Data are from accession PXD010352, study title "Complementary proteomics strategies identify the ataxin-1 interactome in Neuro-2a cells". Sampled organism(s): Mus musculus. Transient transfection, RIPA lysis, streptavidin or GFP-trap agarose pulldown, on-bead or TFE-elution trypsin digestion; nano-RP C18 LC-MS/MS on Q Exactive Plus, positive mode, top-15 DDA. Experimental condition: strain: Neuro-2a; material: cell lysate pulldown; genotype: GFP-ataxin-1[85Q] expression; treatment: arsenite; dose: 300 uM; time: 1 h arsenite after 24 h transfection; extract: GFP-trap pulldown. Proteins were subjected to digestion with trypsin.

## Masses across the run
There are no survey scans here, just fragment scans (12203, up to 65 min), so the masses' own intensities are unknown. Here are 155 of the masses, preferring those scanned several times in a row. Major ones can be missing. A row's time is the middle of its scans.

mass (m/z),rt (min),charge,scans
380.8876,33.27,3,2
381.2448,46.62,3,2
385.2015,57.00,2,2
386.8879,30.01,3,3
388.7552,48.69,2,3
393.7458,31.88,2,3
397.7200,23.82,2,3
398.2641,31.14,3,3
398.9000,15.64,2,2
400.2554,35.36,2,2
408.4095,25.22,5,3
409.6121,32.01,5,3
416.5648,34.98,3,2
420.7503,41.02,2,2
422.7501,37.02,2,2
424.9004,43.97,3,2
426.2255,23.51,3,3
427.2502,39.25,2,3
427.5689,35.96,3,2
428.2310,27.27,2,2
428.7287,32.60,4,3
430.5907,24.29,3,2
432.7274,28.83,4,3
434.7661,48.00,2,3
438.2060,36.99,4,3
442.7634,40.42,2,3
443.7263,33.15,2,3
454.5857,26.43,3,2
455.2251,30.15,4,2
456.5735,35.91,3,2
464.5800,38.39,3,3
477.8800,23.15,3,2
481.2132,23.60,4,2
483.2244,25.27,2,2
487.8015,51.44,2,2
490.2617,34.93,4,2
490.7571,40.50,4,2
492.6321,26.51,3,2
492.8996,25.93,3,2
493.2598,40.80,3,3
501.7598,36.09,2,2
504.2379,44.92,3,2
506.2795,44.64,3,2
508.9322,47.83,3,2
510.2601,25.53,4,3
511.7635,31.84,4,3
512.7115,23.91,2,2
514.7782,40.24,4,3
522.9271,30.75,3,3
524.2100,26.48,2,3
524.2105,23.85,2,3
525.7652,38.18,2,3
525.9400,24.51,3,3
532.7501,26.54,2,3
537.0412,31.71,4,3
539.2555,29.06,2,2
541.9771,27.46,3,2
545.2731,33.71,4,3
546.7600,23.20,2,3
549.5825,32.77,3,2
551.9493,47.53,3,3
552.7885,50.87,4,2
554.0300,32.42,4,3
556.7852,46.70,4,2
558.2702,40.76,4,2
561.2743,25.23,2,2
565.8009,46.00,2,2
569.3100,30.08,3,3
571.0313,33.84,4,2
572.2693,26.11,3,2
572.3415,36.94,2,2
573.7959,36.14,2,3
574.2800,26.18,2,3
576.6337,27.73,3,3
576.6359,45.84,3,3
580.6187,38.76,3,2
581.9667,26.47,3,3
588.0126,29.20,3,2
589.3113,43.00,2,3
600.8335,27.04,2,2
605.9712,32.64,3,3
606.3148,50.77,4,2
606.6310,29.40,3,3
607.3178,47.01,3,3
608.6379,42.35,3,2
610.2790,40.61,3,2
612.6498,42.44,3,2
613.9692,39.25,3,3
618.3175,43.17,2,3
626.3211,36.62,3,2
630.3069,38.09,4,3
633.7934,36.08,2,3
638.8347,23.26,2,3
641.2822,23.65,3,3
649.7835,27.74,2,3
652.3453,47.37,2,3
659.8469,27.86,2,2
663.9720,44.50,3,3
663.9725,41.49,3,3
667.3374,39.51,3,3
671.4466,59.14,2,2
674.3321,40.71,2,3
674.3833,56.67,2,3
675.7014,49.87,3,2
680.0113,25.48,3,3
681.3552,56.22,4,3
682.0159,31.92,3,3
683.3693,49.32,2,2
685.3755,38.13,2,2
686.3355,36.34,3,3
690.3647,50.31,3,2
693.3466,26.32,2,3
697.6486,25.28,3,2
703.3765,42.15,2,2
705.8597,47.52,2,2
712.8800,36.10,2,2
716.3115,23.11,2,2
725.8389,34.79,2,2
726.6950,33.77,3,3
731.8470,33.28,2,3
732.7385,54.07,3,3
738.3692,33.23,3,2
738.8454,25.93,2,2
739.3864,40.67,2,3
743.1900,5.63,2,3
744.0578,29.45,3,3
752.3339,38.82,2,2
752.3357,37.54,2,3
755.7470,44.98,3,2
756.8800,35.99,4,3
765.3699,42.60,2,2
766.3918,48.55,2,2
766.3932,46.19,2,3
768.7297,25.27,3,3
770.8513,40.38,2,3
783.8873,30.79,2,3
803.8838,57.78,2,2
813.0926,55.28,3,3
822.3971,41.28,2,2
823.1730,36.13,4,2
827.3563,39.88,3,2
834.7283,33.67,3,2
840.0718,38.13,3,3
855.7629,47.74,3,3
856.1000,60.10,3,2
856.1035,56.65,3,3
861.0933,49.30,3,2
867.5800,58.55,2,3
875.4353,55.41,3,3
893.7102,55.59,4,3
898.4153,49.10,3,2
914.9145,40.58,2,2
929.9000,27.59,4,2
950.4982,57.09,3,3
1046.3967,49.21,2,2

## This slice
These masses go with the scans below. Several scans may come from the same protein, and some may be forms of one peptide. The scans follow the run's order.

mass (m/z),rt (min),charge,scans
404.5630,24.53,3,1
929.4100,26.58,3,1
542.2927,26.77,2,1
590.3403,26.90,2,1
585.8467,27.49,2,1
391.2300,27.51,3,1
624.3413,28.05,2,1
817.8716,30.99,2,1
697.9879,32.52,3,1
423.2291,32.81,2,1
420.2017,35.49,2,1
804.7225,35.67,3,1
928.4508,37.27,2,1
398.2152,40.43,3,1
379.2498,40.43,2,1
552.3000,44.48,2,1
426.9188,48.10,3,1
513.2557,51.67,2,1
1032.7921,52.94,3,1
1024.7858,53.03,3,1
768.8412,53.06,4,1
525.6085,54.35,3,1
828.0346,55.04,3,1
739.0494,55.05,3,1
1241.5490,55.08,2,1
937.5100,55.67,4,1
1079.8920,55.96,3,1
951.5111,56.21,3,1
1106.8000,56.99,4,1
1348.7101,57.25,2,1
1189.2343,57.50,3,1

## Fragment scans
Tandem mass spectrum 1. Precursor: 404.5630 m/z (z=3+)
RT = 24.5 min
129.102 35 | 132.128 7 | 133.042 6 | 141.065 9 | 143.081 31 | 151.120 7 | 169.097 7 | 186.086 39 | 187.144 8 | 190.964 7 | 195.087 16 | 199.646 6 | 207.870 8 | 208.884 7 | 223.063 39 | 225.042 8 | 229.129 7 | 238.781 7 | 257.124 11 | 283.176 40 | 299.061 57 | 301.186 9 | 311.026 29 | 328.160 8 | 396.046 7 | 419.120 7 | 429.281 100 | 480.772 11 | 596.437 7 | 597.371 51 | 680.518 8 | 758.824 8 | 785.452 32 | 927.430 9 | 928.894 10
Annotation: y1-H2O 129.102 | b2 143.081 | AGG internal 186.086 | a4 229.129 | b4 257.124 | PGK internal 283.176 | b5 328.160 | y4 429.281 | y6 597.371 | y8 785.452
Candidate: AAGGAVSTPAPGKK (confidence 90%)
Protein: Nucleolar and coiled-body phosphoprotein 1 (Nolc1, E9Q5C9)

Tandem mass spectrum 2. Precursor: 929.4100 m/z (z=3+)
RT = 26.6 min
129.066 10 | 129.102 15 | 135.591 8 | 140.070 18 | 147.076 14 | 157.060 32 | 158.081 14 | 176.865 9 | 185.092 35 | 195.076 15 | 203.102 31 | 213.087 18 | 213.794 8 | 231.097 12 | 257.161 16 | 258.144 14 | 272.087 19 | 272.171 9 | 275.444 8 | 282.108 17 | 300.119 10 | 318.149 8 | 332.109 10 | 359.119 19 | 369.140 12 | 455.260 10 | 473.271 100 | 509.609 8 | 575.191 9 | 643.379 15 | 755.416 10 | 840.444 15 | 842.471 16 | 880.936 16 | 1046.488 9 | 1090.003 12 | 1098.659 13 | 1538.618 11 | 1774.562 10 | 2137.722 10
Annotation: y1-H2O 129.102 | a2 203.102 | b2-H2O 213.087 | b2 231.097 | y2-H2O 257.161 | y2-NH3 258.144 | b3-H2O 300.119 | SED internal 332.109 | y4-H2O 455.260 | y4 473.271 | y6 643.379 | y8 842.471 | y16++ 880.936 | y19++ 1046.488 | y20++ 1090.003 | y10 1098.659
Candidate: ETSSSDSSEDSSEDEDKKAQGLPTQK via the M+1 peak (confidence 90%)
Protein: Nucleolar and coiled-body phosphoprotein 1 (Nolc1, E9Q5C9)

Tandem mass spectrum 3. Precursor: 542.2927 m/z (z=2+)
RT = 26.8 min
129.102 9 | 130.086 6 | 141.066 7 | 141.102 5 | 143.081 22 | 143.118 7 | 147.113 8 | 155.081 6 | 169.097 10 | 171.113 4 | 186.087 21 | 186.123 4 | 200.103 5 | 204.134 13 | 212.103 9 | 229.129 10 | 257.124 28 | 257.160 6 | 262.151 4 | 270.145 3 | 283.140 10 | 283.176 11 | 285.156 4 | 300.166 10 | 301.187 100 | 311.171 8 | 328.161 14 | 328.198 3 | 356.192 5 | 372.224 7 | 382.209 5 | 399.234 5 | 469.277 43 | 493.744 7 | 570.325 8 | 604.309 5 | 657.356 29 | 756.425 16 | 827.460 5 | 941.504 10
Against scan 1, this peptide measures about 128.10 Da lighter. Recurring here: that scan's b2, b4 and b5. Shifted by that mass: that scan's y4 to 301.187 (y3 here), y6 to 469.277 (y5 here), y8 to 657.356 (y7 here).
Annotation: y1-H2O 129.102 | y1-NH3 130.086 | PA-CO internal 141.102 | b2 143.081 | AV-CO internal 143.118 | y1 147.113 | PG internal 155.081 | PA internal 169.097 | AV internal 171.113 | AGG internal 186.087 | y2-H2O 186.123 | b3 200.103 | y2 204.134 | a4 229.129 | b4 257.124 | TPA internal 270.145 | y3-H2O 283.176 | GGAV internal 285.156 | a5 300.166 | y3 301.187 | b5 328.161 | y4 372.224 | y5 469.277 | y6 570.325 | y7 657.356 | y8 756.425 | y9 827.460 | y11 941.504
Candidate: AAGGAVSTPAPGK (confidence 99%)
Protein: Nucleolar and coiled-body phosphoprotein 1 (Nolc1, E9Q5C9)

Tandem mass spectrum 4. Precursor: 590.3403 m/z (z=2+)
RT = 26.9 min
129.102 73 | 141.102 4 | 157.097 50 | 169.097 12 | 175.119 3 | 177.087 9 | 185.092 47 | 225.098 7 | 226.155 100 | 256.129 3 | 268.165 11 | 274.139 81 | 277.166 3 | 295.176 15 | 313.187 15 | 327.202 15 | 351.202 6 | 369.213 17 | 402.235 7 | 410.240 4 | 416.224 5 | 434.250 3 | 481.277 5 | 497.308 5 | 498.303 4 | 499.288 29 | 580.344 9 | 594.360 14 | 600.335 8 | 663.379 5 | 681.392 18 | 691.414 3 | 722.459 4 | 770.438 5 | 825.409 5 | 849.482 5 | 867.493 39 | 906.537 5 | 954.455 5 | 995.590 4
Annotation: PA-CO internal 141.102 | a2 157.097 | PA internal 169.097 | y2 177.087 | b2 185.092 | PK internal 226.155 | y3-H2O 256.129 | PAV internal 268.165 | y3 274.139 | b3-H2O 295.176 | b3 313.187 | TPK internal 327.202 | PAVT internal 369.213 | y4 402.235 | b4 410.240 | y9++ 434.250 | b5 481.277 | y10++ 498.303 | y5 499.288 | b6 580.344 | PKPAVT internal 594.360 | y6 600.335 | b7-H2O 663.379 | b7 681.392 | y8 770.438 | y9-H2O 849.482 | y9 867.493 | b9 906.537 | y10 995.590
Candidate: SPKPAVTPKPSA (confidence 99%)
Protein: Nucleolar and coiled-body phosphoprotein 1 (Nolc1, E9Q5C9)

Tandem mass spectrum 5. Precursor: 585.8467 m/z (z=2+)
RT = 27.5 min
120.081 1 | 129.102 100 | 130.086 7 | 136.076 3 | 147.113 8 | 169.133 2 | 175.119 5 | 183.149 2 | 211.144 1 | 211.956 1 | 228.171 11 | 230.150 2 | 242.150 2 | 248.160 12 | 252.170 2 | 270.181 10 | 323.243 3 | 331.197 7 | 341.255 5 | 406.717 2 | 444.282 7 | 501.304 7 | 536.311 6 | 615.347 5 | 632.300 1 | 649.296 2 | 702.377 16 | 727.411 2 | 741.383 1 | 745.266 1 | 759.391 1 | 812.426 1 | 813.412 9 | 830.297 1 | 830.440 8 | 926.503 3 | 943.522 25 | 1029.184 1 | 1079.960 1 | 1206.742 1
Annotation: y1-H2O 129.102 | y1-NH3 130.086 | y1 147.113 | b2-NH3 211.144 | b2 228.171 | y2-H2O 230.150 | y5-H2O++ 242.150 | y2 248.160 | b3-H2O 323.243 | b3 341.255 | y8-H2O++ 406.717 | y4 444.282 | y5 501.304 | y10++ 536.311 | y6 615.347 | y7 702.377 | b7 727.411 | y8-H2O 812.426 | y8-NH3 813.412 | y8 830.440 | y9-NH3 926.503 | y9 943.522
Candidate: VKLQSNGPVTK (confidence 99%)
Protein: Nucleolar and coiled-body phosphoprotein 1 (Nolc1, E9Q5C9)

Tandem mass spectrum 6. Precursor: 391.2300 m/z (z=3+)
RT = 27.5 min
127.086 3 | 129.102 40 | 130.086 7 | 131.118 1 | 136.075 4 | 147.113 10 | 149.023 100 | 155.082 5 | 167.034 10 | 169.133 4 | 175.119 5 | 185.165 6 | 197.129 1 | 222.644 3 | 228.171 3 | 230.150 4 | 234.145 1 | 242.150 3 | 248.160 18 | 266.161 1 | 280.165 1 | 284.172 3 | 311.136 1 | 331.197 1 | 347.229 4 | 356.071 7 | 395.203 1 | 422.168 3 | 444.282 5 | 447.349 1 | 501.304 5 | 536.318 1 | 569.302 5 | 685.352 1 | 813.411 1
Relative to scan 5, the neutral mass is about 0.99 Da heavier. Recurring here: scan 5's b2, y1, y2, y4 and y5.
Annotation: y1-H2O 129.102 | y1-NH3 130.086 | y1 147.113 | y4++ 222.644 | b2 228.171 | y2-H2O 230.150 | y5-H2O++ 242.150 | y2 248.160 | y3 347.229 | y4 444.282 | y5 501.304 | y7-H2O 685.352 | y8-H2O 813.411
Candidate: VKLQSN(+0.98)GPVTK (confidence 75%); alternatively VKLQSNGPVTK via the M+1 peak (confidence 10%); alternatively none of these (confidence 15%)
Protein: Nucleolar and coiled-body phosphoprotein 1 (Nolc1, E9Q5C9)

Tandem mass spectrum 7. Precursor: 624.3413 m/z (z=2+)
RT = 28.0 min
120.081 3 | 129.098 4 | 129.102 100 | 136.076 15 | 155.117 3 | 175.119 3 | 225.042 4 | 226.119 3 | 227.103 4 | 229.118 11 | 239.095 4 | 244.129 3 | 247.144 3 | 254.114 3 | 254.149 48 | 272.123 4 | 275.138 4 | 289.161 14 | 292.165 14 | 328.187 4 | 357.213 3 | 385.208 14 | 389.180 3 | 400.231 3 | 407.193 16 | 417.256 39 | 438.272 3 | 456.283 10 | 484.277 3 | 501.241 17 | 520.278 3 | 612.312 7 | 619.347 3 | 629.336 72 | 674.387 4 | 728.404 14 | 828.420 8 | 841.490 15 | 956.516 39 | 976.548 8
Annotation: y1-H2O 129.102 | imm(Y) 136.076 | DL internal 229.118 | KD internal 244.129 | b2-NH3 275.138 | b2 292.165 | DLV internal 328.187 | KDL internal 357.213 | b3-H2O 389.180 | y3-NH3 400.231 | b3 407.193 | y3 417.256 | KDLV internal 456.283 | b4 520.278 | y5-NH3 612.312 | b5 619.347 | y5 629.336 | y6 728.404 | y7 841.490 | y8 956.516
Candidate: YKDLVPDNRK (confidence 99%)
Protein: RNA transcription, translation and transport factor protein (RTRAF, Q9CQE8)

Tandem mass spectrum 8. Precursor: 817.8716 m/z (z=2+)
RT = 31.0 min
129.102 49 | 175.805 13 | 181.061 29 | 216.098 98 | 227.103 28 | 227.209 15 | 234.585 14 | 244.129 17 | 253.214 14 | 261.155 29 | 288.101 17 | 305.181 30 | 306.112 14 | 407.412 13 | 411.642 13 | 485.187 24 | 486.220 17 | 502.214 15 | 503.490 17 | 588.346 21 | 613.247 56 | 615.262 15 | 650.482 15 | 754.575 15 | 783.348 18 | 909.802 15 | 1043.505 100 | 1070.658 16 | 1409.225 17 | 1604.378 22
Annotation: y1-H2O 129.102 | b2 216.098 | y2-NH3 244.129 | y2 261.155 | SSM-H2O internal 288.101 | SSM internal 306.112 | PEEE internal 485.187 | EEQV internal 486.220 | PEEEQ internal 613.247 | y9 1043.505
Candidate: SQSSMAPEEEQVANK (confidence 60%); alternatively none of these (confidence 40%)
Protein: SWI/SNF-related matrix-associated actin-dependent regulator of chromatin subfamily E member 1 (Smarce1, O54941), if the peptide is right

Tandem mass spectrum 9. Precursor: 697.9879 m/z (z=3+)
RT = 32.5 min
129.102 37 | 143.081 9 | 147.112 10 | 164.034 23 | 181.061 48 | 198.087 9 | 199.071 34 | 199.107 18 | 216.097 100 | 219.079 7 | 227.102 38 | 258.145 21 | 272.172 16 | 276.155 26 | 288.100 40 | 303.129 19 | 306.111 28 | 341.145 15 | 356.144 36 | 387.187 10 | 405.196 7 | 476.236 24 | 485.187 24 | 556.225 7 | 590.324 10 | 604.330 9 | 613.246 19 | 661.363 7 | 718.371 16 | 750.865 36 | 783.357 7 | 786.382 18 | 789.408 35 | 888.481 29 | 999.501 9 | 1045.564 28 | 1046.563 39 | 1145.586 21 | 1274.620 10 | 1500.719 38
Annotation: y1-H2O 129.102 | y1 147.112 | b2-H2O 198.087 | b2-NH3 199.071 | PE-CO internal 199.107 | b2 216.097 | SM internal 219.079 | PE internal 227.102 | y2-H2O 258.145 | y2 276.155 | SSM-H2O internal 288.100 | b3 303.129 | SSM internal 306.111 | PEE internal 356.144 | y3-H2O 387.187 | y3 405.196 | y4 476.236 | PEEE internal 485.187 | y5 604.330 | PEEEQ internal 613.246 | y6 718.371 | y13++ 750.865 | y14++ 786.382 | y7 789.408 | y8 888.481 | y9-NH3 999.501 | y10 1145.586 | y11 1274.620 | y13 1500.719
Candidate: SQSSMAPEEEQVANKAEEK (confidence 99%)
Protein: SWI/SNF-related matrix-associated actin-dependent regulator of chromatin subfamily E member 1 (Smarce1, O54941)

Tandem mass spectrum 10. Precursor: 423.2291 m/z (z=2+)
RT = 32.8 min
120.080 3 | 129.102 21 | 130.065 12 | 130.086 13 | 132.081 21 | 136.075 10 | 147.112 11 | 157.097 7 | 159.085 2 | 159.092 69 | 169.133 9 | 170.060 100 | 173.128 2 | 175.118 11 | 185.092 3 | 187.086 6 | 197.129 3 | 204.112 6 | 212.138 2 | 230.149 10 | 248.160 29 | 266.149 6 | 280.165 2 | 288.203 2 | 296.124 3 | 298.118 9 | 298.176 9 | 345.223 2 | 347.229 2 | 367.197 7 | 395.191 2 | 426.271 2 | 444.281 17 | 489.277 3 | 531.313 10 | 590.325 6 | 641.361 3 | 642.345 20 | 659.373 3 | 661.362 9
Annotation: y1-H2O 129.102 | y1-NH3 130.086 | y1 147.112 | SP-CO internal 157.097 | imm(W) 159.092 | PV-CO internal 169.133 | SP internal 185.092 | PV internal 197.129 | y2-H2O 230.149 | y2 248.160 | PVT-H2O internal 280.165 | b2-NH3 298.118 | PVT internal 298.176 | y3 347.229 | y4-H2O 426.271 | y4 444.281 | y5 531.313 | y6-H2O 641.361 | y6-NH3 642.345 | y6 659.373
Candidate: WQSPVTK (confidence 99%)
Protein: Serine/arginine repetitive matrix protein 1 (Srrm1, Q52KI8)

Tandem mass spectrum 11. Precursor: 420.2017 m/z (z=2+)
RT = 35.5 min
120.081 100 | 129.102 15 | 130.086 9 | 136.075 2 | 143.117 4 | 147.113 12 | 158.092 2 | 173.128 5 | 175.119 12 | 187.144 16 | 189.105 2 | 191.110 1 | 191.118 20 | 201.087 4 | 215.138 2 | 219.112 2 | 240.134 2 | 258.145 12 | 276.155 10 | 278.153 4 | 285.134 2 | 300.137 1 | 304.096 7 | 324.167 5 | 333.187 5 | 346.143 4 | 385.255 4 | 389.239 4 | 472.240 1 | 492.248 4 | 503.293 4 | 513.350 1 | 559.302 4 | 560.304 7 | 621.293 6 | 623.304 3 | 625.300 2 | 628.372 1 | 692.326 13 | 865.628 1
Annotation: imm(F) 120.081 | y1-H2O 129.102 | y1-NH3 130.086 | y1 147.113 | a2 191.118 | AE internal 201.087 | b2 219.112 | y2-H2O 258.145 | y2 276.155 | AEC internal 304.096 | ECL internal 346.143 | y3 389.239 | y4 492.248 | y5 621.293 | y6 692.326
Candidate: FAECLEK (confidence 99%)
Protein: Serine/arginine repetitive matrix protein 1 (Srrm1, Q52KI8)

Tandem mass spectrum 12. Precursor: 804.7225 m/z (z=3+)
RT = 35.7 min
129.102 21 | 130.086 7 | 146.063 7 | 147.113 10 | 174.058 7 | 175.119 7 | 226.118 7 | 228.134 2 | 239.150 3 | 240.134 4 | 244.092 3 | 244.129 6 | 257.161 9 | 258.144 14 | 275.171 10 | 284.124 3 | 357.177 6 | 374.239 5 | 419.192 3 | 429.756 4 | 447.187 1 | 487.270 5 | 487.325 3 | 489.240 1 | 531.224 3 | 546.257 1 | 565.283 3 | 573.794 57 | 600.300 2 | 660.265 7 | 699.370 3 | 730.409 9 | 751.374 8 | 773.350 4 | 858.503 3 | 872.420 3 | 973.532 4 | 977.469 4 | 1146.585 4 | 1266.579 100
Annotation: a2 129.102 | y1 175.119 | AVS-H2O internal 240.134 | AVS internal 258.144 | y8++ 489.240 | b9-NH3 872.420 | b12 1146.585 | y11 1266.579
Candidate: GVNVTLTCTAVSSSDSPMSTIWR (confidence 45%); alternatively PQDGFDM(+15.99)FAQTRGNSLAEQRK (confidence 10%); alternatively none of these (confidence 45%)
Protein: Leucine-rich repeats and immunoglobulin-like domains protein 2 (Lrig2, Q52KR2), if the peptide is right

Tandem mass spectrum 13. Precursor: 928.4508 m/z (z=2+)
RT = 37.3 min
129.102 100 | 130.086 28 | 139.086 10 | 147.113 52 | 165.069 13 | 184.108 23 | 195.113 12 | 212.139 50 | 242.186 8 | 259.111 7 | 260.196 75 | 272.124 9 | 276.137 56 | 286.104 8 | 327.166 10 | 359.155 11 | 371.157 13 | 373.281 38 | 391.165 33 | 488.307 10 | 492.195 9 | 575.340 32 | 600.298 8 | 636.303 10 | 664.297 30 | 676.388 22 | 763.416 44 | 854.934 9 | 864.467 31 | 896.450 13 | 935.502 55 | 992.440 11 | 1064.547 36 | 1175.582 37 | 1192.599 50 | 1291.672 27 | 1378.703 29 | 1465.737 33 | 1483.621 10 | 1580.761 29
Annotation: y1-H2O 129.102 | y1-NH3 130.086 | y1 147.113 | b2-CH4SO 212.139 | y2-H2O 242.186 | b2-NH3 259.111 | y2 260.196 | b2 276.137 | b3-CH4SO 327.166 | y3 373.281 | b3 391.165 | y4 488.307 | y5 575.340 | b6-CH4SO 600.298 | a6 636.303 | b6 664.297 | y6 676.388 | y7 763.416 | y16++ 854.934 | y8 864.467 | parent-CH4SO++ 896.450 | y9 935.502 | b9 992.440 | y10 1064.547 | y11-NH3 1175.582 | y11 1192.599 | y12 1291.672 | y13 1378.703 | y14 1465.737 | b14 1483.621 | y15 1580.761
Candidate: M(+15.99)KDSSVQEATSTSDILK (confidence 99%)
Protein: Serine/arginine repetitive matrix protein 1 (Srrm1, Q52KI8)

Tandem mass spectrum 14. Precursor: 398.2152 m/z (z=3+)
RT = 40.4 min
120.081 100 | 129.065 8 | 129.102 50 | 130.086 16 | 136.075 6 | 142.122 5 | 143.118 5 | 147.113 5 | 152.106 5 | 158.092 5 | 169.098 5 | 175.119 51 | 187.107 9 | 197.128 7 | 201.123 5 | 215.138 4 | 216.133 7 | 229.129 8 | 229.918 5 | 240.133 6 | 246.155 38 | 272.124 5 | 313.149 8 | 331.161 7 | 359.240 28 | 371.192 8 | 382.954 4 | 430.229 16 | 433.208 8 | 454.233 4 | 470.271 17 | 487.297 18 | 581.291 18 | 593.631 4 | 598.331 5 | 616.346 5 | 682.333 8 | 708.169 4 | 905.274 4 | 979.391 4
Annotation: imm(F) 120.081 | y1-NH3 158.092 | y1 175.119 | b2 216.133 | y2-NH3 229.129 | y2 246.155 | b3-H2O 313.149 | b3 331.161 | y3 359.240 | EQL internal 371.192 | b4 430.229 | y4-NH3 470.271 | y4 487.297 | y5-H2O 598.331 | y5 616.346
Candidate: SKDVFEQLAR (confidence 99%)
Protein: DNA replication licensing factor MCM3 (Mcm3, P25206)

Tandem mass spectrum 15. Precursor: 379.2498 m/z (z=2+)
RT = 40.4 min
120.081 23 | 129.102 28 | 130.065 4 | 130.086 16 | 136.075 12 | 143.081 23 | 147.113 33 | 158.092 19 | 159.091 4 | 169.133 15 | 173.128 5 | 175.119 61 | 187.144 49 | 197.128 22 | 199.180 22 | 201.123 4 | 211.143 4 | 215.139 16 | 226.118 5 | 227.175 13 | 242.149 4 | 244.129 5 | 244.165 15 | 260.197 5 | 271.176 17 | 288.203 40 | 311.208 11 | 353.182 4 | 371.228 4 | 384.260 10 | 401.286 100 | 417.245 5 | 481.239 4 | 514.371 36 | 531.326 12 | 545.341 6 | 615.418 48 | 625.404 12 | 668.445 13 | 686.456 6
Annotation: b2 143.081 | y1-NH3 158.092 | y1 175.119 | TI-CO internal 187.144 | TI-H2O internal 197.128 | II-CO internal 199.180 | TI internal 215.139 | b3-H2O 226.118 | II internal 227.175 | b3 244.129 | y2-NH3 271.176 | y2 288.203 | y3-NH3 384.260 | y3 401.286 | y4 514.371 | y5 615.418 | y6-H2O 668.445 | y6 686.456
Candidate: AATIILR (confidence 99%)
Protein: Rap guanine nucleotide exchange factor 3 (Rapgef3, Q8VCC8)

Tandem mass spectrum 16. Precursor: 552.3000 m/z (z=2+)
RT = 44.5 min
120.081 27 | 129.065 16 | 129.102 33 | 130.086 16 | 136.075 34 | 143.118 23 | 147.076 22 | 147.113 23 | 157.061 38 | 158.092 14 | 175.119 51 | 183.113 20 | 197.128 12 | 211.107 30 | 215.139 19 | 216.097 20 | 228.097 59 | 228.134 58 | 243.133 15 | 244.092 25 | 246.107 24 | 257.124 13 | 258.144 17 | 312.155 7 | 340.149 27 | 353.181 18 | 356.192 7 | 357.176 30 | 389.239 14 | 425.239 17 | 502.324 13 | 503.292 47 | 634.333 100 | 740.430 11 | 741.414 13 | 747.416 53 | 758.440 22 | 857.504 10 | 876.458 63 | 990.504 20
Annotation: y1-NH3 158.092 | y1 175.119 | b2-NH3 211.107 | EL-CO internal 215.139 | SQ internal 216.097 | b2 228.134 | EL internal 243.133 | NE internal 244.092 | b3-NH3 340.149 | b3 357.176 | y4 503.292 | y5 634.333 | y6 747.416 | y7 876.458 | y8 990.504
Candidate: LNELMSQIR (confidence 99%)
Protein: Nuclear pore complex protein Nup54 (Nup54, Q8BTS4)

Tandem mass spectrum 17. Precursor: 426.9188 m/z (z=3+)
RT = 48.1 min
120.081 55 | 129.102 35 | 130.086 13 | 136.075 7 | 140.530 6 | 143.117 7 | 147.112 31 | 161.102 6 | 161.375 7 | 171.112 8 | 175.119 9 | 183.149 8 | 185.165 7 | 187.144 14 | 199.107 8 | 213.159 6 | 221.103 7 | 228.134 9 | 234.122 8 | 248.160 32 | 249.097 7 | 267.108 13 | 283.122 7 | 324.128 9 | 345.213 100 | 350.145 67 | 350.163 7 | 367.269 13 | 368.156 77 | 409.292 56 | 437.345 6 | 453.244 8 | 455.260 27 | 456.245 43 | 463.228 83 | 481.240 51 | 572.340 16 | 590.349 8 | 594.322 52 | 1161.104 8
Annotation: y1-H2O 129.102 | y1-NH3 130.086 | y1 147.112 | PT-CO internal 171.112 | LV-CO internal 185.165 | PT internal 199.107 | LV internal 213.159 | y4-H2O++ 228.134 | y2 248.160 | b2-H2O 249.097 | b2 267.108 | y3 345.213 | b3-H2O 350.145 | b3 368.156 | a4 453.244 | y4-H2O 455.260 | y4-NH3 456.245 | b4-H2O 463.228 | b4 481.240 | y5 572.340 | b5 594.322
Candidate: (+42.01)-SHTILLVQPTK (confidence 99%)
Protein: Enhancer of rudimentary homolog (Erh, P84089)

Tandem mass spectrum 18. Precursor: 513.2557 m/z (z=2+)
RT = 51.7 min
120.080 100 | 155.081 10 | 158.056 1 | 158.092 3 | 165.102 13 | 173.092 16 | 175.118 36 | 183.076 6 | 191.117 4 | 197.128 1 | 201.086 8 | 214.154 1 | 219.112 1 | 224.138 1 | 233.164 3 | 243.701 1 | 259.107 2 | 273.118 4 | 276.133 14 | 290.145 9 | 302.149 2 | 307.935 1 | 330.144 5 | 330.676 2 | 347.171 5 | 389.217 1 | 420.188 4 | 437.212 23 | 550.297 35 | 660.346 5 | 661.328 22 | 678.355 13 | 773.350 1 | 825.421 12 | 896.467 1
Annotation: imm(F) 120.080 | y1-NH3 158.092 | a2 173.092 | y1 175.118 | b2-H2O 183.076 | AF-CO internal 191.117 | b2 201.086 | AF internal 219.112 | y2-NH3 273.118 | FQ internal 276.133 | y2 290.145 | b3-H2O 330.144 | y5-H2O++ 330.676 | AFQ internal 347.171 | FQL internal 389.217 | y3-NH3 420.188 | y3 437.212 | y4 550.297 | y5-H2O 660.346 | y5-NH3 661.328 | y5 678.355 | y6 825.421 | y7 896.467
Candidate: EAFQLFDR (confidence 99%)
Protein: Myosin light polypeptide 6 (Myl6, Q60605)

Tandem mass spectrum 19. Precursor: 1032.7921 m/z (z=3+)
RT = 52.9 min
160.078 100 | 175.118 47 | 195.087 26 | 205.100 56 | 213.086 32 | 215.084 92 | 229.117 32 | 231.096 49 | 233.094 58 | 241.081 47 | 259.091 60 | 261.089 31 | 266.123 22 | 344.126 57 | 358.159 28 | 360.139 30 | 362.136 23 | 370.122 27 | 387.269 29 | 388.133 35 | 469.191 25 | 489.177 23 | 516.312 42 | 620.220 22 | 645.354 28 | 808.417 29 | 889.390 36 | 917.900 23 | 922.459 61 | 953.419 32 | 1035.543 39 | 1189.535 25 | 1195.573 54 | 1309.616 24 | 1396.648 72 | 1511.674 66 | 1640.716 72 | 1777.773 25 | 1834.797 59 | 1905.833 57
Annotation: y1 175.118 | GH internal 195.087 | a2 205.100 | TE-H2O internal 213.086 | b2-H2O 215.084 | EV internal 229.117 | TE internal 231.096 | b2 233.094 | EE-H2O internal 241.081 | EE internal 259.091 | EM internal 261.089 | AGH internal 266.123 | b3-H2O 344.126 | EEV internal 358.159 | TEE internal 360.139 | b3 362.136 | EEE-H2O internal 370.122 | y3 387.269 | EEE internal 388.133 | y4 516.312 | b5 620.220 | y5 645.354 | y6 808.417 | y15++ 889.390 | y16++ 917.900 | y7 922.459 | y17++ 953.419 | y8 1035.543 | y21++ 1189.535 | y10 1195.573 | y11 1309.616 | y12 1396.648 | y13 1511.674 | y14 1640.716 | y15 1777.773 | y16 1834.797 | y17 1905.833
Candidate: MTEEEVEMLVAGHEDSNGCINYEELVR (confidence 99%)
Protein: a variant or close relative of Myosin light polypeptide 6 (Myl6, Q60605)

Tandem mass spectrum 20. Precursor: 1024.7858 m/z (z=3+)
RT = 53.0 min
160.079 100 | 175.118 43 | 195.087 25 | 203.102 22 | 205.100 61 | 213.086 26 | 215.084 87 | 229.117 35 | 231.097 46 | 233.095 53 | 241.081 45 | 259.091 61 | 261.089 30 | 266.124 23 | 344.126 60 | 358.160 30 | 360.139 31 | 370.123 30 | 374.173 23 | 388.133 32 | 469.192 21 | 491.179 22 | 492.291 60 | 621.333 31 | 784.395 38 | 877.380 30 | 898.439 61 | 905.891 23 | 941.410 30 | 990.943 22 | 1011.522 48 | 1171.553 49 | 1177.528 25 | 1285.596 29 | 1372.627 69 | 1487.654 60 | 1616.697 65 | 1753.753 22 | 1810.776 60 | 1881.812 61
Annotation: y1 175.118 | GH internal 195.087 | TE-CO internal 203.102 | a2 205.100 | TE-H2O internal 213.086 | b2-H2O 215.084 | EV internal 229.117 | TE internal 231.097 | b2 233.095 | EE-H2O internal 241.081 | EE internal 259.091 | EM internal 261.089 | AGH internal 266.124 | b3-H2O 344.126 | EEV internal 358.160 | TEE internal 360.139 | EEE-H2O internal 370.123 | EML internal 374.173 | EEE internal 388.133 | b4 491.179 | y4 492.291 | y5 621.333 | y6 784.395 | y15++ 877.380 | y7 898.439 | y16++ 905.891 | y17++ 941.410 | y18++ 990.943 | y8 1011.522 | y10 1171.553 | y21++ 1177.528 | y11 1285.596 | y12 1372.627 | y13 1487.654 | y14 1616.697 | y15 1753.753 | y16 1810.776 | y17 1881.812
Candidate: MTEEEVEMLVAGHEDSNGCINYEAFVR (confidence 99%)
Protein: Myosin light polypeptide 6 (Myl6, Q60605)

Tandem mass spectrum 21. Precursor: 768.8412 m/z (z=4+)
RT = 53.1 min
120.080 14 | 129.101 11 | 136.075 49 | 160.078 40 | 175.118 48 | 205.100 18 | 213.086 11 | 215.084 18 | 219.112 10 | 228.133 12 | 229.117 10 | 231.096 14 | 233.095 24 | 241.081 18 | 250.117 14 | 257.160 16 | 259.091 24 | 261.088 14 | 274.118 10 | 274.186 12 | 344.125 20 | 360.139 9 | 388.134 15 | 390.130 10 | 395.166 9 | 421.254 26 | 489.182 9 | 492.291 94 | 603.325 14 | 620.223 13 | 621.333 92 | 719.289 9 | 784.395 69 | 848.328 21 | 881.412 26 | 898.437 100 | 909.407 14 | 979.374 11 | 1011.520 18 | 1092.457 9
Same neutral mass as scan 20, in a different charge state and at about the same time. Shared peaks include that scan's b2, y1, y4, y5, y6, y7 and y8.
Annotation: imm(F) 120.080 | imm(Y) 136.075 | y1 175.118 | a2 205.100 | TE-H2O internal 213.086 | b2-H2O 215.084 | AF internal 219.112 | IN internal 228.133 | EV internal 229.117 | TE internal 231.096 | b2 233.095 | EE-H2O internal 241.081 | y2-NH3 257.160 | EE internal 259.091 | EM internal 261.088 | y2 274.186 | b3-H2O 344.125 | TEE internal 360.139 | EEE internal 388.134 | AGHE internal 395.166 | y3 421.254 | TEEE internal 489.182 | y4 492.291 | y5-H2O 603.325 | b5 620.223 | y5 621.333 | b6 719.289 | y6 784.395 | b7 848.328 | y7-NH3 881.412 | y7 898.437 | b8 979.374 | y8 1011.520 | b9 1092.457
Candidate: MTEEEVEMLVAGHEDSNGCINYEAFVR (confidence 99%)
Protein: Myosin light polypeptide 6 (Myl6, Q60605)

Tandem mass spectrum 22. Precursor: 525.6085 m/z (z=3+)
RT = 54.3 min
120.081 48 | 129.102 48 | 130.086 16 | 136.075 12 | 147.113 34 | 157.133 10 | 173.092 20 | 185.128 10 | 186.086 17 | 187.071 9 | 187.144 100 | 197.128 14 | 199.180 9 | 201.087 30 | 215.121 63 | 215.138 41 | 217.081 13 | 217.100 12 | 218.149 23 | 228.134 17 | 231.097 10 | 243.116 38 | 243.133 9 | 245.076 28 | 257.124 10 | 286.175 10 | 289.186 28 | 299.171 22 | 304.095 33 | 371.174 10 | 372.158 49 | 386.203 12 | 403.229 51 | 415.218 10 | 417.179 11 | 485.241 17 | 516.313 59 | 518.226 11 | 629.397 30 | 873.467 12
Annotation: y1-H2O 129.102 | y1-NH3 130.086 | y1 147.113 | IA-CO internal 157.133 | AE-CO internal 173.092 | IA internal 185.128 | NA internal 186.086 | AD internal 187.071 | a2 187.144 | b2-H2O 197.128 | AE internal 201.087 | b2 215.138 | DE-CO internal 217.081 | CL internal 217.100 | y2 218.149 | IN internal 228.134 | EL internal 243.133 | DE internal 245.076 | NAA internal 257.124 | b3 286.175 | y3 289.186 | INA internal 299.171 | AEC internal 304.095 | y4-NH3 386.203 | y4 403.229 | b4 415.218 | IAEC internal 417.179 | y5 516.313 | b5 518.226 | y6 629.397 | y8 873.467
Candidate: TIAECLADELINAAK (confidence 99%)
Protein: Small ribosomal subunit protein uS7 (Rps5, P97461)

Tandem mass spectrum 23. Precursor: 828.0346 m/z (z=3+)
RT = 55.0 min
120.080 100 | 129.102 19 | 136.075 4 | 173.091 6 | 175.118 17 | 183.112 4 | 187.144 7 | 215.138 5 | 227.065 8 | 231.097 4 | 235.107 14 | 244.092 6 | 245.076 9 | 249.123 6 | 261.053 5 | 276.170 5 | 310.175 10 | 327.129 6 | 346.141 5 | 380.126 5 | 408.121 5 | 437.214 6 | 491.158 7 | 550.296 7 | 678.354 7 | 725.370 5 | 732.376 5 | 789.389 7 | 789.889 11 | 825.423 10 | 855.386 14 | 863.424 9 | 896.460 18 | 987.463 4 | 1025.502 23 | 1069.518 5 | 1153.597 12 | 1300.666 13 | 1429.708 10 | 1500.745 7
Against scan 18, this peptide measures about 1456.59 Da heavier. Shared peaks include that scan's y1, y3, y4, y5, y6 and y7.
Annotation: imm(F) 120.080 | TA internal 173.091 | y1 175.118 | ED-H2O internal 227.065 | TE internal 231.097 | DQ internal 244.092 | ED internal 245.076 | FT internal 249.123 | b2 261.053 | FK internal 276.170 | a3 380.126 | b3 408.121 | y3 437.214 | b4-H2O 491.158 | y4 550.296 | y5 678.354 | y6 825.423 | y7 896.460 | y16++ 987.463 | y8 1025.502 | y9 1153.597 | y10 1300.666 | y11 1429.708 | y12 1500.745
Candidate: (+42.01)-CDFTEDQTAEFKEAFQLFDR (confidence 99%)
Protein: Myosin light polypeptide 6 (Myl6, Q60605)

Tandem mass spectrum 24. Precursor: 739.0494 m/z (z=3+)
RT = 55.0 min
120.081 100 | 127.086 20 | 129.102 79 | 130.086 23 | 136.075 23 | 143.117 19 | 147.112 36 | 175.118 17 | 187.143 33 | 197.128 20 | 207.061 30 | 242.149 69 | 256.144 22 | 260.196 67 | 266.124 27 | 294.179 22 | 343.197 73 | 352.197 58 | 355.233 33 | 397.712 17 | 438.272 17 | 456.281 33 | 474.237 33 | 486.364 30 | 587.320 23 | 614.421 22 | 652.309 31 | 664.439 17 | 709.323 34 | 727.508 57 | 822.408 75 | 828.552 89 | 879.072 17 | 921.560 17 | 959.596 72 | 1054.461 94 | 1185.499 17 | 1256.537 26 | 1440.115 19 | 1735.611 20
Annotation: y1-H2O 129.102 | y1-NH3 130.086 | y1 147.112 | y3++ 187.143 | b2-H2O 197.128 | IQ internal 242.149 | y2 260.196 | HQ internal 266.124 | TIQ internal 343.197 | b3 352.197 | IQI internal 355.233 | TIQI internal 456.281 | MTIQ internal 474.237 | y4 486.364 | y5 614.421 | b6 652.309 | b7 709.323 | y6 727.508 | b8 822.408 | y7 828.552 | y8 959.596 | b10 1054.461 | b11 1185.499 | b12 1256.537
Candidate: TLHQGDGLECMAMTIQILLK (confidence 99%)
Protein: Coatomer subunit epsilon (Cope, O89079)

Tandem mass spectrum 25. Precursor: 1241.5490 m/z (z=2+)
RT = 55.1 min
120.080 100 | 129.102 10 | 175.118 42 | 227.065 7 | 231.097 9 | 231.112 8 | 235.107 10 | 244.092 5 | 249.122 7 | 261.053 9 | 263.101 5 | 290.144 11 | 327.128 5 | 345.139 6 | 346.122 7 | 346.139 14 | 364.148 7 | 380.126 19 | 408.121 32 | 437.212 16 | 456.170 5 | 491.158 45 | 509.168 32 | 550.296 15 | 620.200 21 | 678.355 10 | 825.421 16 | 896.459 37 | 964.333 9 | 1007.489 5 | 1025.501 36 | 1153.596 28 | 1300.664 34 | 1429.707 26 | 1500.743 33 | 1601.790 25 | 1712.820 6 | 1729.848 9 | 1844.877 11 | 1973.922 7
Same neutral mass as scan 23, at another charge and at about the same time. The peaks in common include scan 23's y5, y6, y7, y8, y9, y10, y11 and y12.
Annotation: imm(F) 120.080 | y1 175.118 | TE internal 231.097 | FT-H2O internal 231.112 | DF-CO internal 235.107 | DQ internal 244.092 | FT internal 249.122 | b2 261.053 | DF internal 263.101 | y2 290.144 | DQT-H2O internal 327.128 | DQT internal 345.139 | TED internal 346.122 | DFT-H2O internal 346.139 | DFT internal 364.148 | a3 380.126 | b3 408.121 | y3 437.212 | b4-H2O 491.158 | b4 509.168 | y4 550.296 | b5-H2O 620.200 | y5 678.355 | y6 825.421 | y7 896.459 | b8-H2O 964.333 | y8-H2O 1007.489 | y8 1025.501 | y9 1153.596 | y10 1300.664 | y11 1429.707 | y12 1500.743 | y13 1601.790 | y14-NH3 1712.820 | y14 1729.848 | y15 1844.877 | y16 1973.922
Candidate: (+42.01)-CDFTEDQTAEFKEAFQLFDR (confidence 99%)
Protein: Myosin light polypeptide 6 (Myl6, Q60605)

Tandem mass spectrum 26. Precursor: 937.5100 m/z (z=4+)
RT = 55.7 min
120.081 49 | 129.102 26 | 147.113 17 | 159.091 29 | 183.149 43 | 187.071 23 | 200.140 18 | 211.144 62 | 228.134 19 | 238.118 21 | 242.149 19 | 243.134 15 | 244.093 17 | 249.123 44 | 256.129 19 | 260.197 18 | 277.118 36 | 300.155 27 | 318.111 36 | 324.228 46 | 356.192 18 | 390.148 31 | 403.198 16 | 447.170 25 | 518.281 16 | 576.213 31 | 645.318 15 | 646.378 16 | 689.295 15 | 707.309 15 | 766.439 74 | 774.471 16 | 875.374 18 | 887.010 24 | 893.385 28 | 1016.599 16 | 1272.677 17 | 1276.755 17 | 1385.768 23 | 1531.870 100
Annotation: imm(F) 120.081 | y1-H2O 129.102 | y1 147.113 | imm(W) 159.091 | PL-CO internal 183.149 | GE internal 187.071 | NI-CO internal 200.140 | PL internal 211.144 | NI internal 228.134 | PSA-H2O internal 238.118 | IAG internal 242.149 | EL internal 243.134 | EN internal 244.093 | a2 249.123 | PSA internal 256.129 | y2 260.197 | b2 277.118 | GEL internal 300.155 | MGE internal 318.111 | PLL internal 324.228 | NIAG internal 356.192 | b3-H2O 390.148 | PSAF internal 403.198 | b4-H2O 447.170 | y4 518.281 | b5-H2O 576.213 | y5 646.378 | b6-H2O 689.295 | b6 707.309 | y13++ 766.439 | y6 774.471 | b7-H2O 875.374 | y16++ 887.010 | b7 893.385 | y8 1016.599 | y10 1276.755 | y13 1531.870
Candidate: EFMGELWPLLLSAQENIAGIPSAFLELKKEEIK via the M+3 peak (confidence 85%); alternatively none of these (confidence 15%)
Protein: Serine/arginine repetitive matrix protein 1 (Srrm1, Q52KI8)

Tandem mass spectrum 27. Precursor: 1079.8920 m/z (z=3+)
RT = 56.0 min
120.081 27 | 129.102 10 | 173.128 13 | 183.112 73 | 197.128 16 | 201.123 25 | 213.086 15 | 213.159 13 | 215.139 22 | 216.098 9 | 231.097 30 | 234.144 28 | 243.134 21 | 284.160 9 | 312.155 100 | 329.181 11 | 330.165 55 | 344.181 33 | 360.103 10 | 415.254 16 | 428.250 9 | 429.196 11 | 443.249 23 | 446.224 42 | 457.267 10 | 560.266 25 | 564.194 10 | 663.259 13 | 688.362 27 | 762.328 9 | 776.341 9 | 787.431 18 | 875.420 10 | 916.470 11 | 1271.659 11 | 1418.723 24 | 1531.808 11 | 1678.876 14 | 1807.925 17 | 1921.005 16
Annotation: imm(F) 120.081 | y1-H2O 129.102 | a2 173.128 | b2-H2O 183.112 | b2 201.123 | PD internal 213.086 | VI internal 213.159 | EI-CO internal 215.139 | TE internal 231.097 | y2 234.144 | EI internal 243.134 | b3-H2O 312.155 | b3 330.165 | TEI internal 344.181 | EDD internal 360.103 | a4 415.254 | y4-NH3 429.196 | b4 443.249 | y4 446.224 | TEIL internal 457.267 | y5 560.266 | y6 688.362 | y7 787.431 | y8 916.470 | y11 1271.659 | y12 1418.723 | y13 1531.808 | y14 1678.876 | y15 1807.925 | y16 1921.005
Candidate: VTEILGFEDDVVIEFIFNQLEVKNPDSK (confidence 99%)
Protein: Serine/arginine repetitive matrix protein 1 (Srrm1, Q52KI8)

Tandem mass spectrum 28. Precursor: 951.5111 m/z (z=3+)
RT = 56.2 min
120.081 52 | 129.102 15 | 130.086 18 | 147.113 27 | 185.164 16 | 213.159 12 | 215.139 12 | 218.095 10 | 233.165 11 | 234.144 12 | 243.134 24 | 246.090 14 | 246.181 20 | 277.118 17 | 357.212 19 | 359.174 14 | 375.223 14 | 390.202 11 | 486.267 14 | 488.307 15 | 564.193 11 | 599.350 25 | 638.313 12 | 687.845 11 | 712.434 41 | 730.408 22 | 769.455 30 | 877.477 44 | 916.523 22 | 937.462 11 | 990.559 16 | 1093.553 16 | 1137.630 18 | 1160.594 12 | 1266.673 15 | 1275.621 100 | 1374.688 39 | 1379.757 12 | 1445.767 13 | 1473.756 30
Annotation: b2-NH3++ 120.081 | y1-H2O 129.102 | y1-NH3 130.086 | y1 147.113 | VI-CO internal 185.164 | VI internal 213.159 | EI-CO internal 215.139 | EI internal 243.134 | y2 246.181 | FE internal 277.118 | y3-H2O 357.212 | y3 375.223 | IEF internal 390.202 | b4 486.267 | y4 488.307 | b5 599.350 | b11++ 638.313 | b12++ 687.845 | b6 712.434 | y6 730.408 | b7 769.455 | y7 877.477 | b8 916.523 | y8 990.559 | y9 1137.630 | b10 1160.594 | y10 1266.673 | b11 1275.621 | b12 1374.688 | y11 1379.757 | a13 1445.767 | b13 1473.756
Candidate: RVTEILGFEDDVVIEFIFNQLEVK (confidence 99%)
Protein: Serine/arginine repetitive matrix protein 1 (Srrm1, Q52KI8)

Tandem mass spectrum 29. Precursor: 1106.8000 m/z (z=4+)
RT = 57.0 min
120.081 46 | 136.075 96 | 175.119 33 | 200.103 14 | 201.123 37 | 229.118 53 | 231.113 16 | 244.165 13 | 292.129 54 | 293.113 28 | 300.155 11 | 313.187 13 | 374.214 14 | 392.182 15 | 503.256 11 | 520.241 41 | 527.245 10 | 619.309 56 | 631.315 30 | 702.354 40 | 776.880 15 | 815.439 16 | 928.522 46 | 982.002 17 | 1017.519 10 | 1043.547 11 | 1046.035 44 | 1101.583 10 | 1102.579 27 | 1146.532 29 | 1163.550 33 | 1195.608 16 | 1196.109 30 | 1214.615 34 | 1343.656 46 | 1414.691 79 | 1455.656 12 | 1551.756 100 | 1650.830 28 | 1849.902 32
Annotation: imm(F) 120.081 | imm(Y) 136.075 | y1 175.119 | AQ internal 200.103 | a2 201.123 | b2 229.118 | YQ internal 292.129 | YE internal 293.113 | LGE internal 300.155 | IAQ internal 313.187 | y3 374.214 | b3 392.182 | y4 503.256 | b4 520.241 | b5 619.309 | y5 631.315 | y6 702.354 | y7 815.439 | y8 928.522 | y18++ 982.002 | y19++ 1017.519 | y9 1043.547 | y20++ 1046.035 | y21++ 1102.579 | b10-NH3 1146.532 | b10 1163.550 | y23++ 1195.608 | y23++ isotope 1196.109 | y11 1214.615 | y12 1343.656 | y13 1414.691 | b12 1455.656 | y14 1551.756 | y15 1650.830 | y17 1849.902
Candidate: DLYQVSNTELYEIFTCLGELGAIAQVHAENGDIIAQEQAR via the M+2 peak (confidence 98%)
Protein: Dihydropyrimidinase-related protein 3 (Dpysl3, Q62188)

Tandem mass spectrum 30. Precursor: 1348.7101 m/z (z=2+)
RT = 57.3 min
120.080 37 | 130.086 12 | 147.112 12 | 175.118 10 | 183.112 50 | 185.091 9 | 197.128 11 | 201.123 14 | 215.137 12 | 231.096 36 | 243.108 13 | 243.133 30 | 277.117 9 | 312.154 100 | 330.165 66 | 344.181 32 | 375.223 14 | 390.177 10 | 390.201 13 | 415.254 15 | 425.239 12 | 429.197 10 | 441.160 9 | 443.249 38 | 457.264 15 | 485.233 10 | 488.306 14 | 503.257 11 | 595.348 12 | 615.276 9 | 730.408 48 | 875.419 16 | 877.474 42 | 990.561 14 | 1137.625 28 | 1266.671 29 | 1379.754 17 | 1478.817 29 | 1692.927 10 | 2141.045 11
Relative to scan 28, the neutral mass is about 156.11 Da lighter. The peaks in common include scan 28's y3, y4, y6, y7, y8, y9, y10 and y11. Moved by the same mass: that scan's b4 to 330.165 (b3 here), b5 to 443.249 (b4 here).
Annotation: imm(F) 120.080 | y1-NH3 130.086 | y1 147.112 | b2-H2O 183.112 | b2 201.123 | EI-CO internal 215.137 | TE internal 231.096 | NQ internal 243.108 | EI internal 243.133 | FE internal 277.117 | b3-H2O 312.154 | b3 330.165 | TEI internal 344.181 | y3 375.223 | FNQ internal 390.177 | IEF internal 390.201 | a4 415.254 | b4-H2O 425.239 | DDVV internal 429.197 | b4 443.249 | TEIL internal 457.264 | NQLE internal 485.233 | y4 488.306 | IFNQ internal 503.257 | b6-H2O 595.348 | y6 730.408 | y7 877.474 | y8 990.561 | y9 1137.625 | y10 1266.671 | y11 1379.754 | y12 1478.817 | y14 1692.927
Candidate: VTEILGFEDDVVIEFIFNQLEVK (confidence 99%)
Protein: Serine/arginine repetitive matrix protein 1 (Srrm1, Q52KI8)

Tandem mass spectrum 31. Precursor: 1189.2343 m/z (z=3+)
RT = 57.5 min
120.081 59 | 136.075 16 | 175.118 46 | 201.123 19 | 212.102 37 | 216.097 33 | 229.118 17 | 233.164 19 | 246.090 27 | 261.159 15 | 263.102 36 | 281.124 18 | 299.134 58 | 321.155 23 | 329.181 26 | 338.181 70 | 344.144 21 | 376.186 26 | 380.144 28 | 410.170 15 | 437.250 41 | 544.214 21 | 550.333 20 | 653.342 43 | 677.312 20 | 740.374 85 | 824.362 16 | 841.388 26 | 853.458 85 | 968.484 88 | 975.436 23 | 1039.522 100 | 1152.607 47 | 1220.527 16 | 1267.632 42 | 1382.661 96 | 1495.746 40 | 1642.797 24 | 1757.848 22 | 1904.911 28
Annotation: imm(F) 120.081 | imm(Y) 136.075 | y1 175.118 | SI internal 201.123 | NP internal 212.102 | SQ internal 216.097 | DI internal 229.118 | LF-CO internal 233.164 | b2 246.090 | LF internal 261.159 | FD internal 263.102 | PNS-H2O internal 281.124 | PNS internal 299.134 | y2-NH3 321.155 | ISQ internal 329.181 | y2 338.181 | IDD internal 344.144 | LFD internal 376.186 | TYD internal 380.144 | FDF internal 410.170 | y3 437.250 | b5 544.214 | y4 550.333 | y5 653.342 | PSITYD internal 677.312 | y6 740.374 | b8-NH3 824.362 | b8 841.388 | y7 853.458 | y8 968.484 | y9 1039.522 | y10 1152.607 | b11 1220.527 | y11 1267.632 | y12 1382.661 | y13 1495.746 | y14 1642.797 | y15 1757.848 | y16 1904.911
Candidate: MNPNSPSITYDISQLFDFIDDLADLSCLVYR (confidence 99%)
Protein: Enhancer of rudimentary homolog (Erh, P84089)

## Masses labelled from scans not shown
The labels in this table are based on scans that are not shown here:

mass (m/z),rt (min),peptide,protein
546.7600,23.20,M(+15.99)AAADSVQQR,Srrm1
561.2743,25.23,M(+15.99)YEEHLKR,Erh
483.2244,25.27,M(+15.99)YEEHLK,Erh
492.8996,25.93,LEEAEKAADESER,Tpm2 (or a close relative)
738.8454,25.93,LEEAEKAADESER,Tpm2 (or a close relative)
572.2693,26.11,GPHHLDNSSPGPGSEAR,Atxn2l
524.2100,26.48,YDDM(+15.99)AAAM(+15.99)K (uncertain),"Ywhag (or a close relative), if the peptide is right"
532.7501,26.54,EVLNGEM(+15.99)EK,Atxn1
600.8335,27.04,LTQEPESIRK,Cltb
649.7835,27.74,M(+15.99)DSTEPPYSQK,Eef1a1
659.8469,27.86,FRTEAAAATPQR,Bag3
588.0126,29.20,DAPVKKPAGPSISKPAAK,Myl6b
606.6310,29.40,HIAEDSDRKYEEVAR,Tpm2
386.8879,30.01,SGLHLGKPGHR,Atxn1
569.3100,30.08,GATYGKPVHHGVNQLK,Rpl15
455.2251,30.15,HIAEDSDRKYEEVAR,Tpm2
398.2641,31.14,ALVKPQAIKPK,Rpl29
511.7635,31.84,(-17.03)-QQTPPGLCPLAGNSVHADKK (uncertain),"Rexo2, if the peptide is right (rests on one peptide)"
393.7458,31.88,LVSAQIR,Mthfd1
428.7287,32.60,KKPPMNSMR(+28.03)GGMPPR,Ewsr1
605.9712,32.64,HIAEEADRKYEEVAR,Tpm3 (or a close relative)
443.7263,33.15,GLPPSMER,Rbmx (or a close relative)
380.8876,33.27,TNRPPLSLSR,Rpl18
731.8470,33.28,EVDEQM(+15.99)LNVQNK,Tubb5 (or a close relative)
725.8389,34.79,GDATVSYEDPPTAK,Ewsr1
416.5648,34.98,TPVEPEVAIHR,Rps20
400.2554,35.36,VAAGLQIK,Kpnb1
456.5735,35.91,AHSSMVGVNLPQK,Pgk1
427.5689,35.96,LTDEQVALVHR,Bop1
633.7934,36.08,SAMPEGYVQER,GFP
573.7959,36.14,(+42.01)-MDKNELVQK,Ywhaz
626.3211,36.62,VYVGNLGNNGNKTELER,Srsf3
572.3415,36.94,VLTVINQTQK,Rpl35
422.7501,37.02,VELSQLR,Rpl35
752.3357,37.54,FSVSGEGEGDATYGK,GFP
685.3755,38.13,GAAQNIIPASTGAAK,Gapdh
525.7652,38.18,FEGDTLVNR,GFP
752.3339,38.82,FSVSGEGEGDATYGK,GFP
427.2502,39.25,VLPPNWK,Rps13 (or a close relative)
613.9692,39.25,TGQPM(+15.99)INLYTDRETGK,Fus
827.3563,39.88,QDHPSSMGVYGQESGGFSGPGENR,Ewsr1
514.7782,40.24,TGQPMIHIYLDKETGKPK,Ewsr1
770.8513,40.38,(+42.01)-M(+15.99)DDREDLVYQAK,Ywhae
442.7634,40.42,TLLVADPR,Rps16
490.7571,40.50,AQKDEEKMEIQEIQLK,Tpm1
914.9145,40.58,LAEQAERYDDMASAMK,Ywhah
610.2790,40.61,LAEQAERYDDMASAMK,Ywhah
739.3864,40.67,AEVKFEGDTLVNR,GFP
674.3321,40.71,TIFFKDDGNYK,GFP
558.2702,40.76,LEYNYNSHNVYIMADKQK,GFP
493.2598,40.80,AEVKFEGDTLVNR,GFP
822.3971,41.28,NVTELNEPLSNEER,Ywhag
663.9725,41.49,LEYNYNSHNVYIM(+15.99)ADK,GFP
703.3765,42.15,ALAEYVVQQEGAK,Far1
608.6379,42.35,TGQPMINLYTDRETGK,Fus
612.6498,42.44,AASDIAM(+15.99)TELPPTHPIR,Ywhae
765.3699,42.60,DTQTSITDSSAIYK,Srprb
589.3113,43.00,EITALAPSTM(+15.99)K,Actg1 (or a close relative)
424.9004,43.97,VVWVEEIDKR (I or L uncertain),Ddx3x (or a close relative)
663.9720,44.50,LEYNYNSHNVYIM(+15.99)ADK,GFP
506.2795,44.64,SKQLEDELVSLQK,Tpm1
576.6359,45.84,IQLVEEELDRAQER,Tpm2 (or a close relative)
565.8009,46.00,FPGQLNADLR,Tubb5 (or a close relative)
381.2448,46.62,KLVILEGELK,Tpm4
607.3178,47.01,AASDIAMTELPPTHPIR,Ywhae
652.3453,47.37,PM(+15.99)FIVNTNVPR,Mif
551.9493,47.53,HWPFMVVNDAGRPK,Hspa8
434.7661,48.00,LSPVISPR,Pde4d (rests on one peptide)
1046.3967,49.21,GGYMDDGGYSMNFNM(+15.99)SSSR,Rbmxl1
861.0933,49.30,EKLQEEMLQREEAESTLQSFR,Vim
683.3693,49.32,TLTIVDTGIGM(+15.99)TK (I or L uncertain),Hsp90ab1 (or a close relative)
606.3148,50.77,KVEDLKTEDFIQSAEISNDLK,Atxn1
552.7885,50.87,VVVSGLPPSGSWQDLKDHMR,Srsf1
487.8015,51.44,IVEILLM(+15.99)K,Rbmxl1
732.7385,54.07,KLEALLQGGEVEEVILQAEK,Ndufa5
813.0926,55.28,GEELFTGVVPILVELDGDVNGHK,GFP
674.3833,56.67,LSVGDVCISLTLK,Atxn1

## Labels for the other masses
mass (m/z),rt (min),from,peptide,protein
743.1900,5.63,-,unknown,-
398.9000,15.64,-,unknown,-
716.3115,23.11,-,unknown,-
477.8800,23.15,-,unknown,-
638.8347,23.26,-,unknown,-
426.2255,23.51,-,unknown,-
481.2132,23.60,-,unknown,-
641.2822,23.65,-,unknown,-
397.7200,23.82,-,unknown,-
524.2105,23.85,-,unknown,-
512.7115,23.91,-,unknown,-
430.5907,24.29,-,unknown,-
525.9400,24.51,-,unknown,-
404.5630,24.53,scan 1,AAGGAVSTPAPGKK,Nolc1
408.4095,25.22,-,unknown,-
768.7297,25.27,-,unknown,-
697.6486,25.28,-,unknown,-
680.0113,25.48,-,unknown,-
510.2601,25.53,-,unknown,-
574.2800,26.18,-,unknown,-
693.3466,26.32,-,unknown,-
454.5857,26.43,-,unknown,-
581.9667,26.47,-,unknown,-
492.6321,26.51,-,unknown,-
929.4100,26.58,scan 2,ETSSSDSSEDSSEDEDKKAQGLPTQK via the M+1 peak,Nolc1
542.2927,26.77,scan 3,AAGGAVSTPAPGK,Nolc1
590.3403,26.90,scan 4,SPKPAVTPKPSA,Nolc1
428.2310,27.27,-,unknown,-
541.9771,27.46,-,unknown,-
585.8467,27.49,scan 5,VKLQSNGPVTK,Nolc1
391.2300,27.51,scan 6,VKLQSN(+0.98)GPVTK (uncertain),Nolc1
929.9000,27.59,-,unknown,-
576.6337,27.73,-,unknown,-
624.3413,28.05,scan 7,YKDLVPDNRK,RTRAF
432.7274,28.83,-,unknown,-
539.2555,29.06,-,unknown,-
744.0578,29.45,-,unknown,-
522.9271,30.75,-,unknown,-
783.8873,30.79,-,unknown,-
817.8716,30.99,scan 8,SQSSMAPEEEQVANK (uncertain),"Smarce1, if the peptide is right"
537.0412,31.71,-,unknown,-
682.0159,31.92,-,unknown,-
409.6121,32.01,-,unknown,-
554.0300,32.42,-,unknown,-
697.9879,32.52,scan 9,SQSSMAPEEEQVANKAEEK,Smarce1
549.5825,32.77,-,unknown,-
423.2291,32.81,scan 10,WQSPVTK,Srrm1
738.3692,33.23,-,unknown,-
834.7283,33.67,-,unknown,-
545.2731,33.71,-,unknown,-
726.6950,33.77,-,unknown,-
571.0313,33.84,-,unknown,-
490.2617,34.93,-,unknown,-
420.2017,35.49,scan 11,FAECLEK,Srrm1
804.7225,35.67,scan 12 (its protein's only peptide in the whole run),GVNVTLTCTAVSSSDSPMSTIWR (only a guess),"Lrig2, if the peptide is right (rests on one peptide)"
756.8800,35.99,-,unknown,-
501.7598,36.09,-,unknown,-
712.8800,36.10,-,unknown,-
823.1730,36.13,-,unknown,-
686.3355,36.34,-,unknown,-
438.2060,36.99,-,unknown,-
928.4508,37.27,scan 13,M(+15.99)KDSSVQEATSTSDILK,Srrm1
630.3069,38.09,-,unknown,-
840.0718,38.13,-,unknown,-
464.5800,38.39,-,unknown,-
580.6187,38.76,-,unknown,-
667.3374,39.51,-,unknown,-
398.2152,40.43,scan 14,SKDVFEQLAR,Mcm3
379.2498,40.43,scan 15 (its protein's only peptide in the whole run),AATIILR,Rapgef3 (rests on one peptide)
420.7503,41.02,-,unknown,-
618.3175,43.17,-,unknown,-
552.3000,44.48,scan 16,LNELMSQIR,Nup54
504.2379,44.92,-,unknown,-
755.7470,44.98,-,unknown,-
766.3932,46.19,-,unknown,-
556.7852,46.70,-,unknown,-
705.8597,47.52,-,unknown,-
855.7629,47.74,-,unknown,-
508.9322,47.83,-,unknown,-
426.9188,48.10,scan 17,(+42.01)-SHTILLVQPTK,Erh
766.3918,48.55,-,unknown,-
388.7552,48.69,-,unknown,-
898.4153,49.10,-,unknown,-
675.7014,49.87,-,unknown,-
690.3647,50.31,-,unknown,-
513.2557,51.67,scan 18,EAFQLFDR,Myl6
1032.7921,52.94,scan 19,MTEEEVEMLVAGHEDSNGCINYEELVR,a variant or close relative of Myl6
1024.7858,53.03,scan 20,MTEEEVEMLVAGHEDSNGCINYEAFVR,Myl6
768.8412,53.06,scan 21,MTEEEVEMLVAGHEDSNGCINYEAFVR,Myl6
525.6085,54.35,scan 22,TIAECLADELINAAK,Rps5
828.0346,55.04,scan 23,(+42.01)-CDFTEDQTAEFKEAFQLFDR,Myl6
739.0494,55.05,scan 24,TLHQGDGLECMAMTIQILLK,Cope
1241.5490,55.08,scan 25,(+42.01)-CDFTEDQTAEFKEAFQLFDR,Myl6
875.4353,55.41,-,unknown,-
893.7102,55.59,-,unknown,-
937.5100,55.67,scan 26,EFMGELWPLLLSAQENIAGIPSAFLELKKEEIK via the M+3 peak,Srrm1
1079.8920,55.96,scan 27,VTEILGFEDDVVIEFIFNQLEVKNPDSK,Srrm1
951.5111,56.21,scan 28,RVTEILGFEDDVVIEFIFNQLEVK,Srrm1
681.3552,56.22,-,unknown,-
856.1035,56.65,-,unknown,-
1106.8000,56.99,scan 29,DLYQVSNTELYEIFTCLGELGAIAQVHAENGDIIAQEQAR via the M+2 peak,Dpysl3
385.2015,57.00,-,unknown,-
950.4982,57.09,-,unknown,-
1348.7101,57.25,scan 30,VTEILGFEDDVVIEFIFNQLEVK,Srrm1
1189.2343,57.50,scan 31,MNPNSPSITYDISQLFDFIDDLADLSCLVYR,Erh
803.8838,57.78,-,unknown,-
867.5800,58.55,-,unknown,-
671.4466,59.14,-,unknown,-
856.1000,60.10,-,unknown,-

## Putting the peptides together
- Scans 1, 2, 3, 4, 5 and 6: 5 peptides of Nucleolar and coiled-body phosphoprotein 1 (Nolc1, E9Q5C9). These scans cover residues 67-77, 82-107, 394-405 and 497-510 of its 702 residues.
- Scans 10, 11, 13, 26, 27, 28 and 30: 7 peptides of Serine/arginine repetitive matrix protein 1 (Srrm1, Q52KI8). These scans cover residues 30-36, 55-83, 100-132, 230-246 and 548-554 of its 946 residues.
- Scans 17 and 31: 2 peptides of Enhancer of rudimentary homolog (Erh, P84089). These scans cover residues 2-12 and 43-73 of its 104 residues.
- Scans 18, 19, 20, 21, 23 and 25: 4 peptides of Myosin light polypeptide 6 (Myl6, Q60605) or of its close relatives.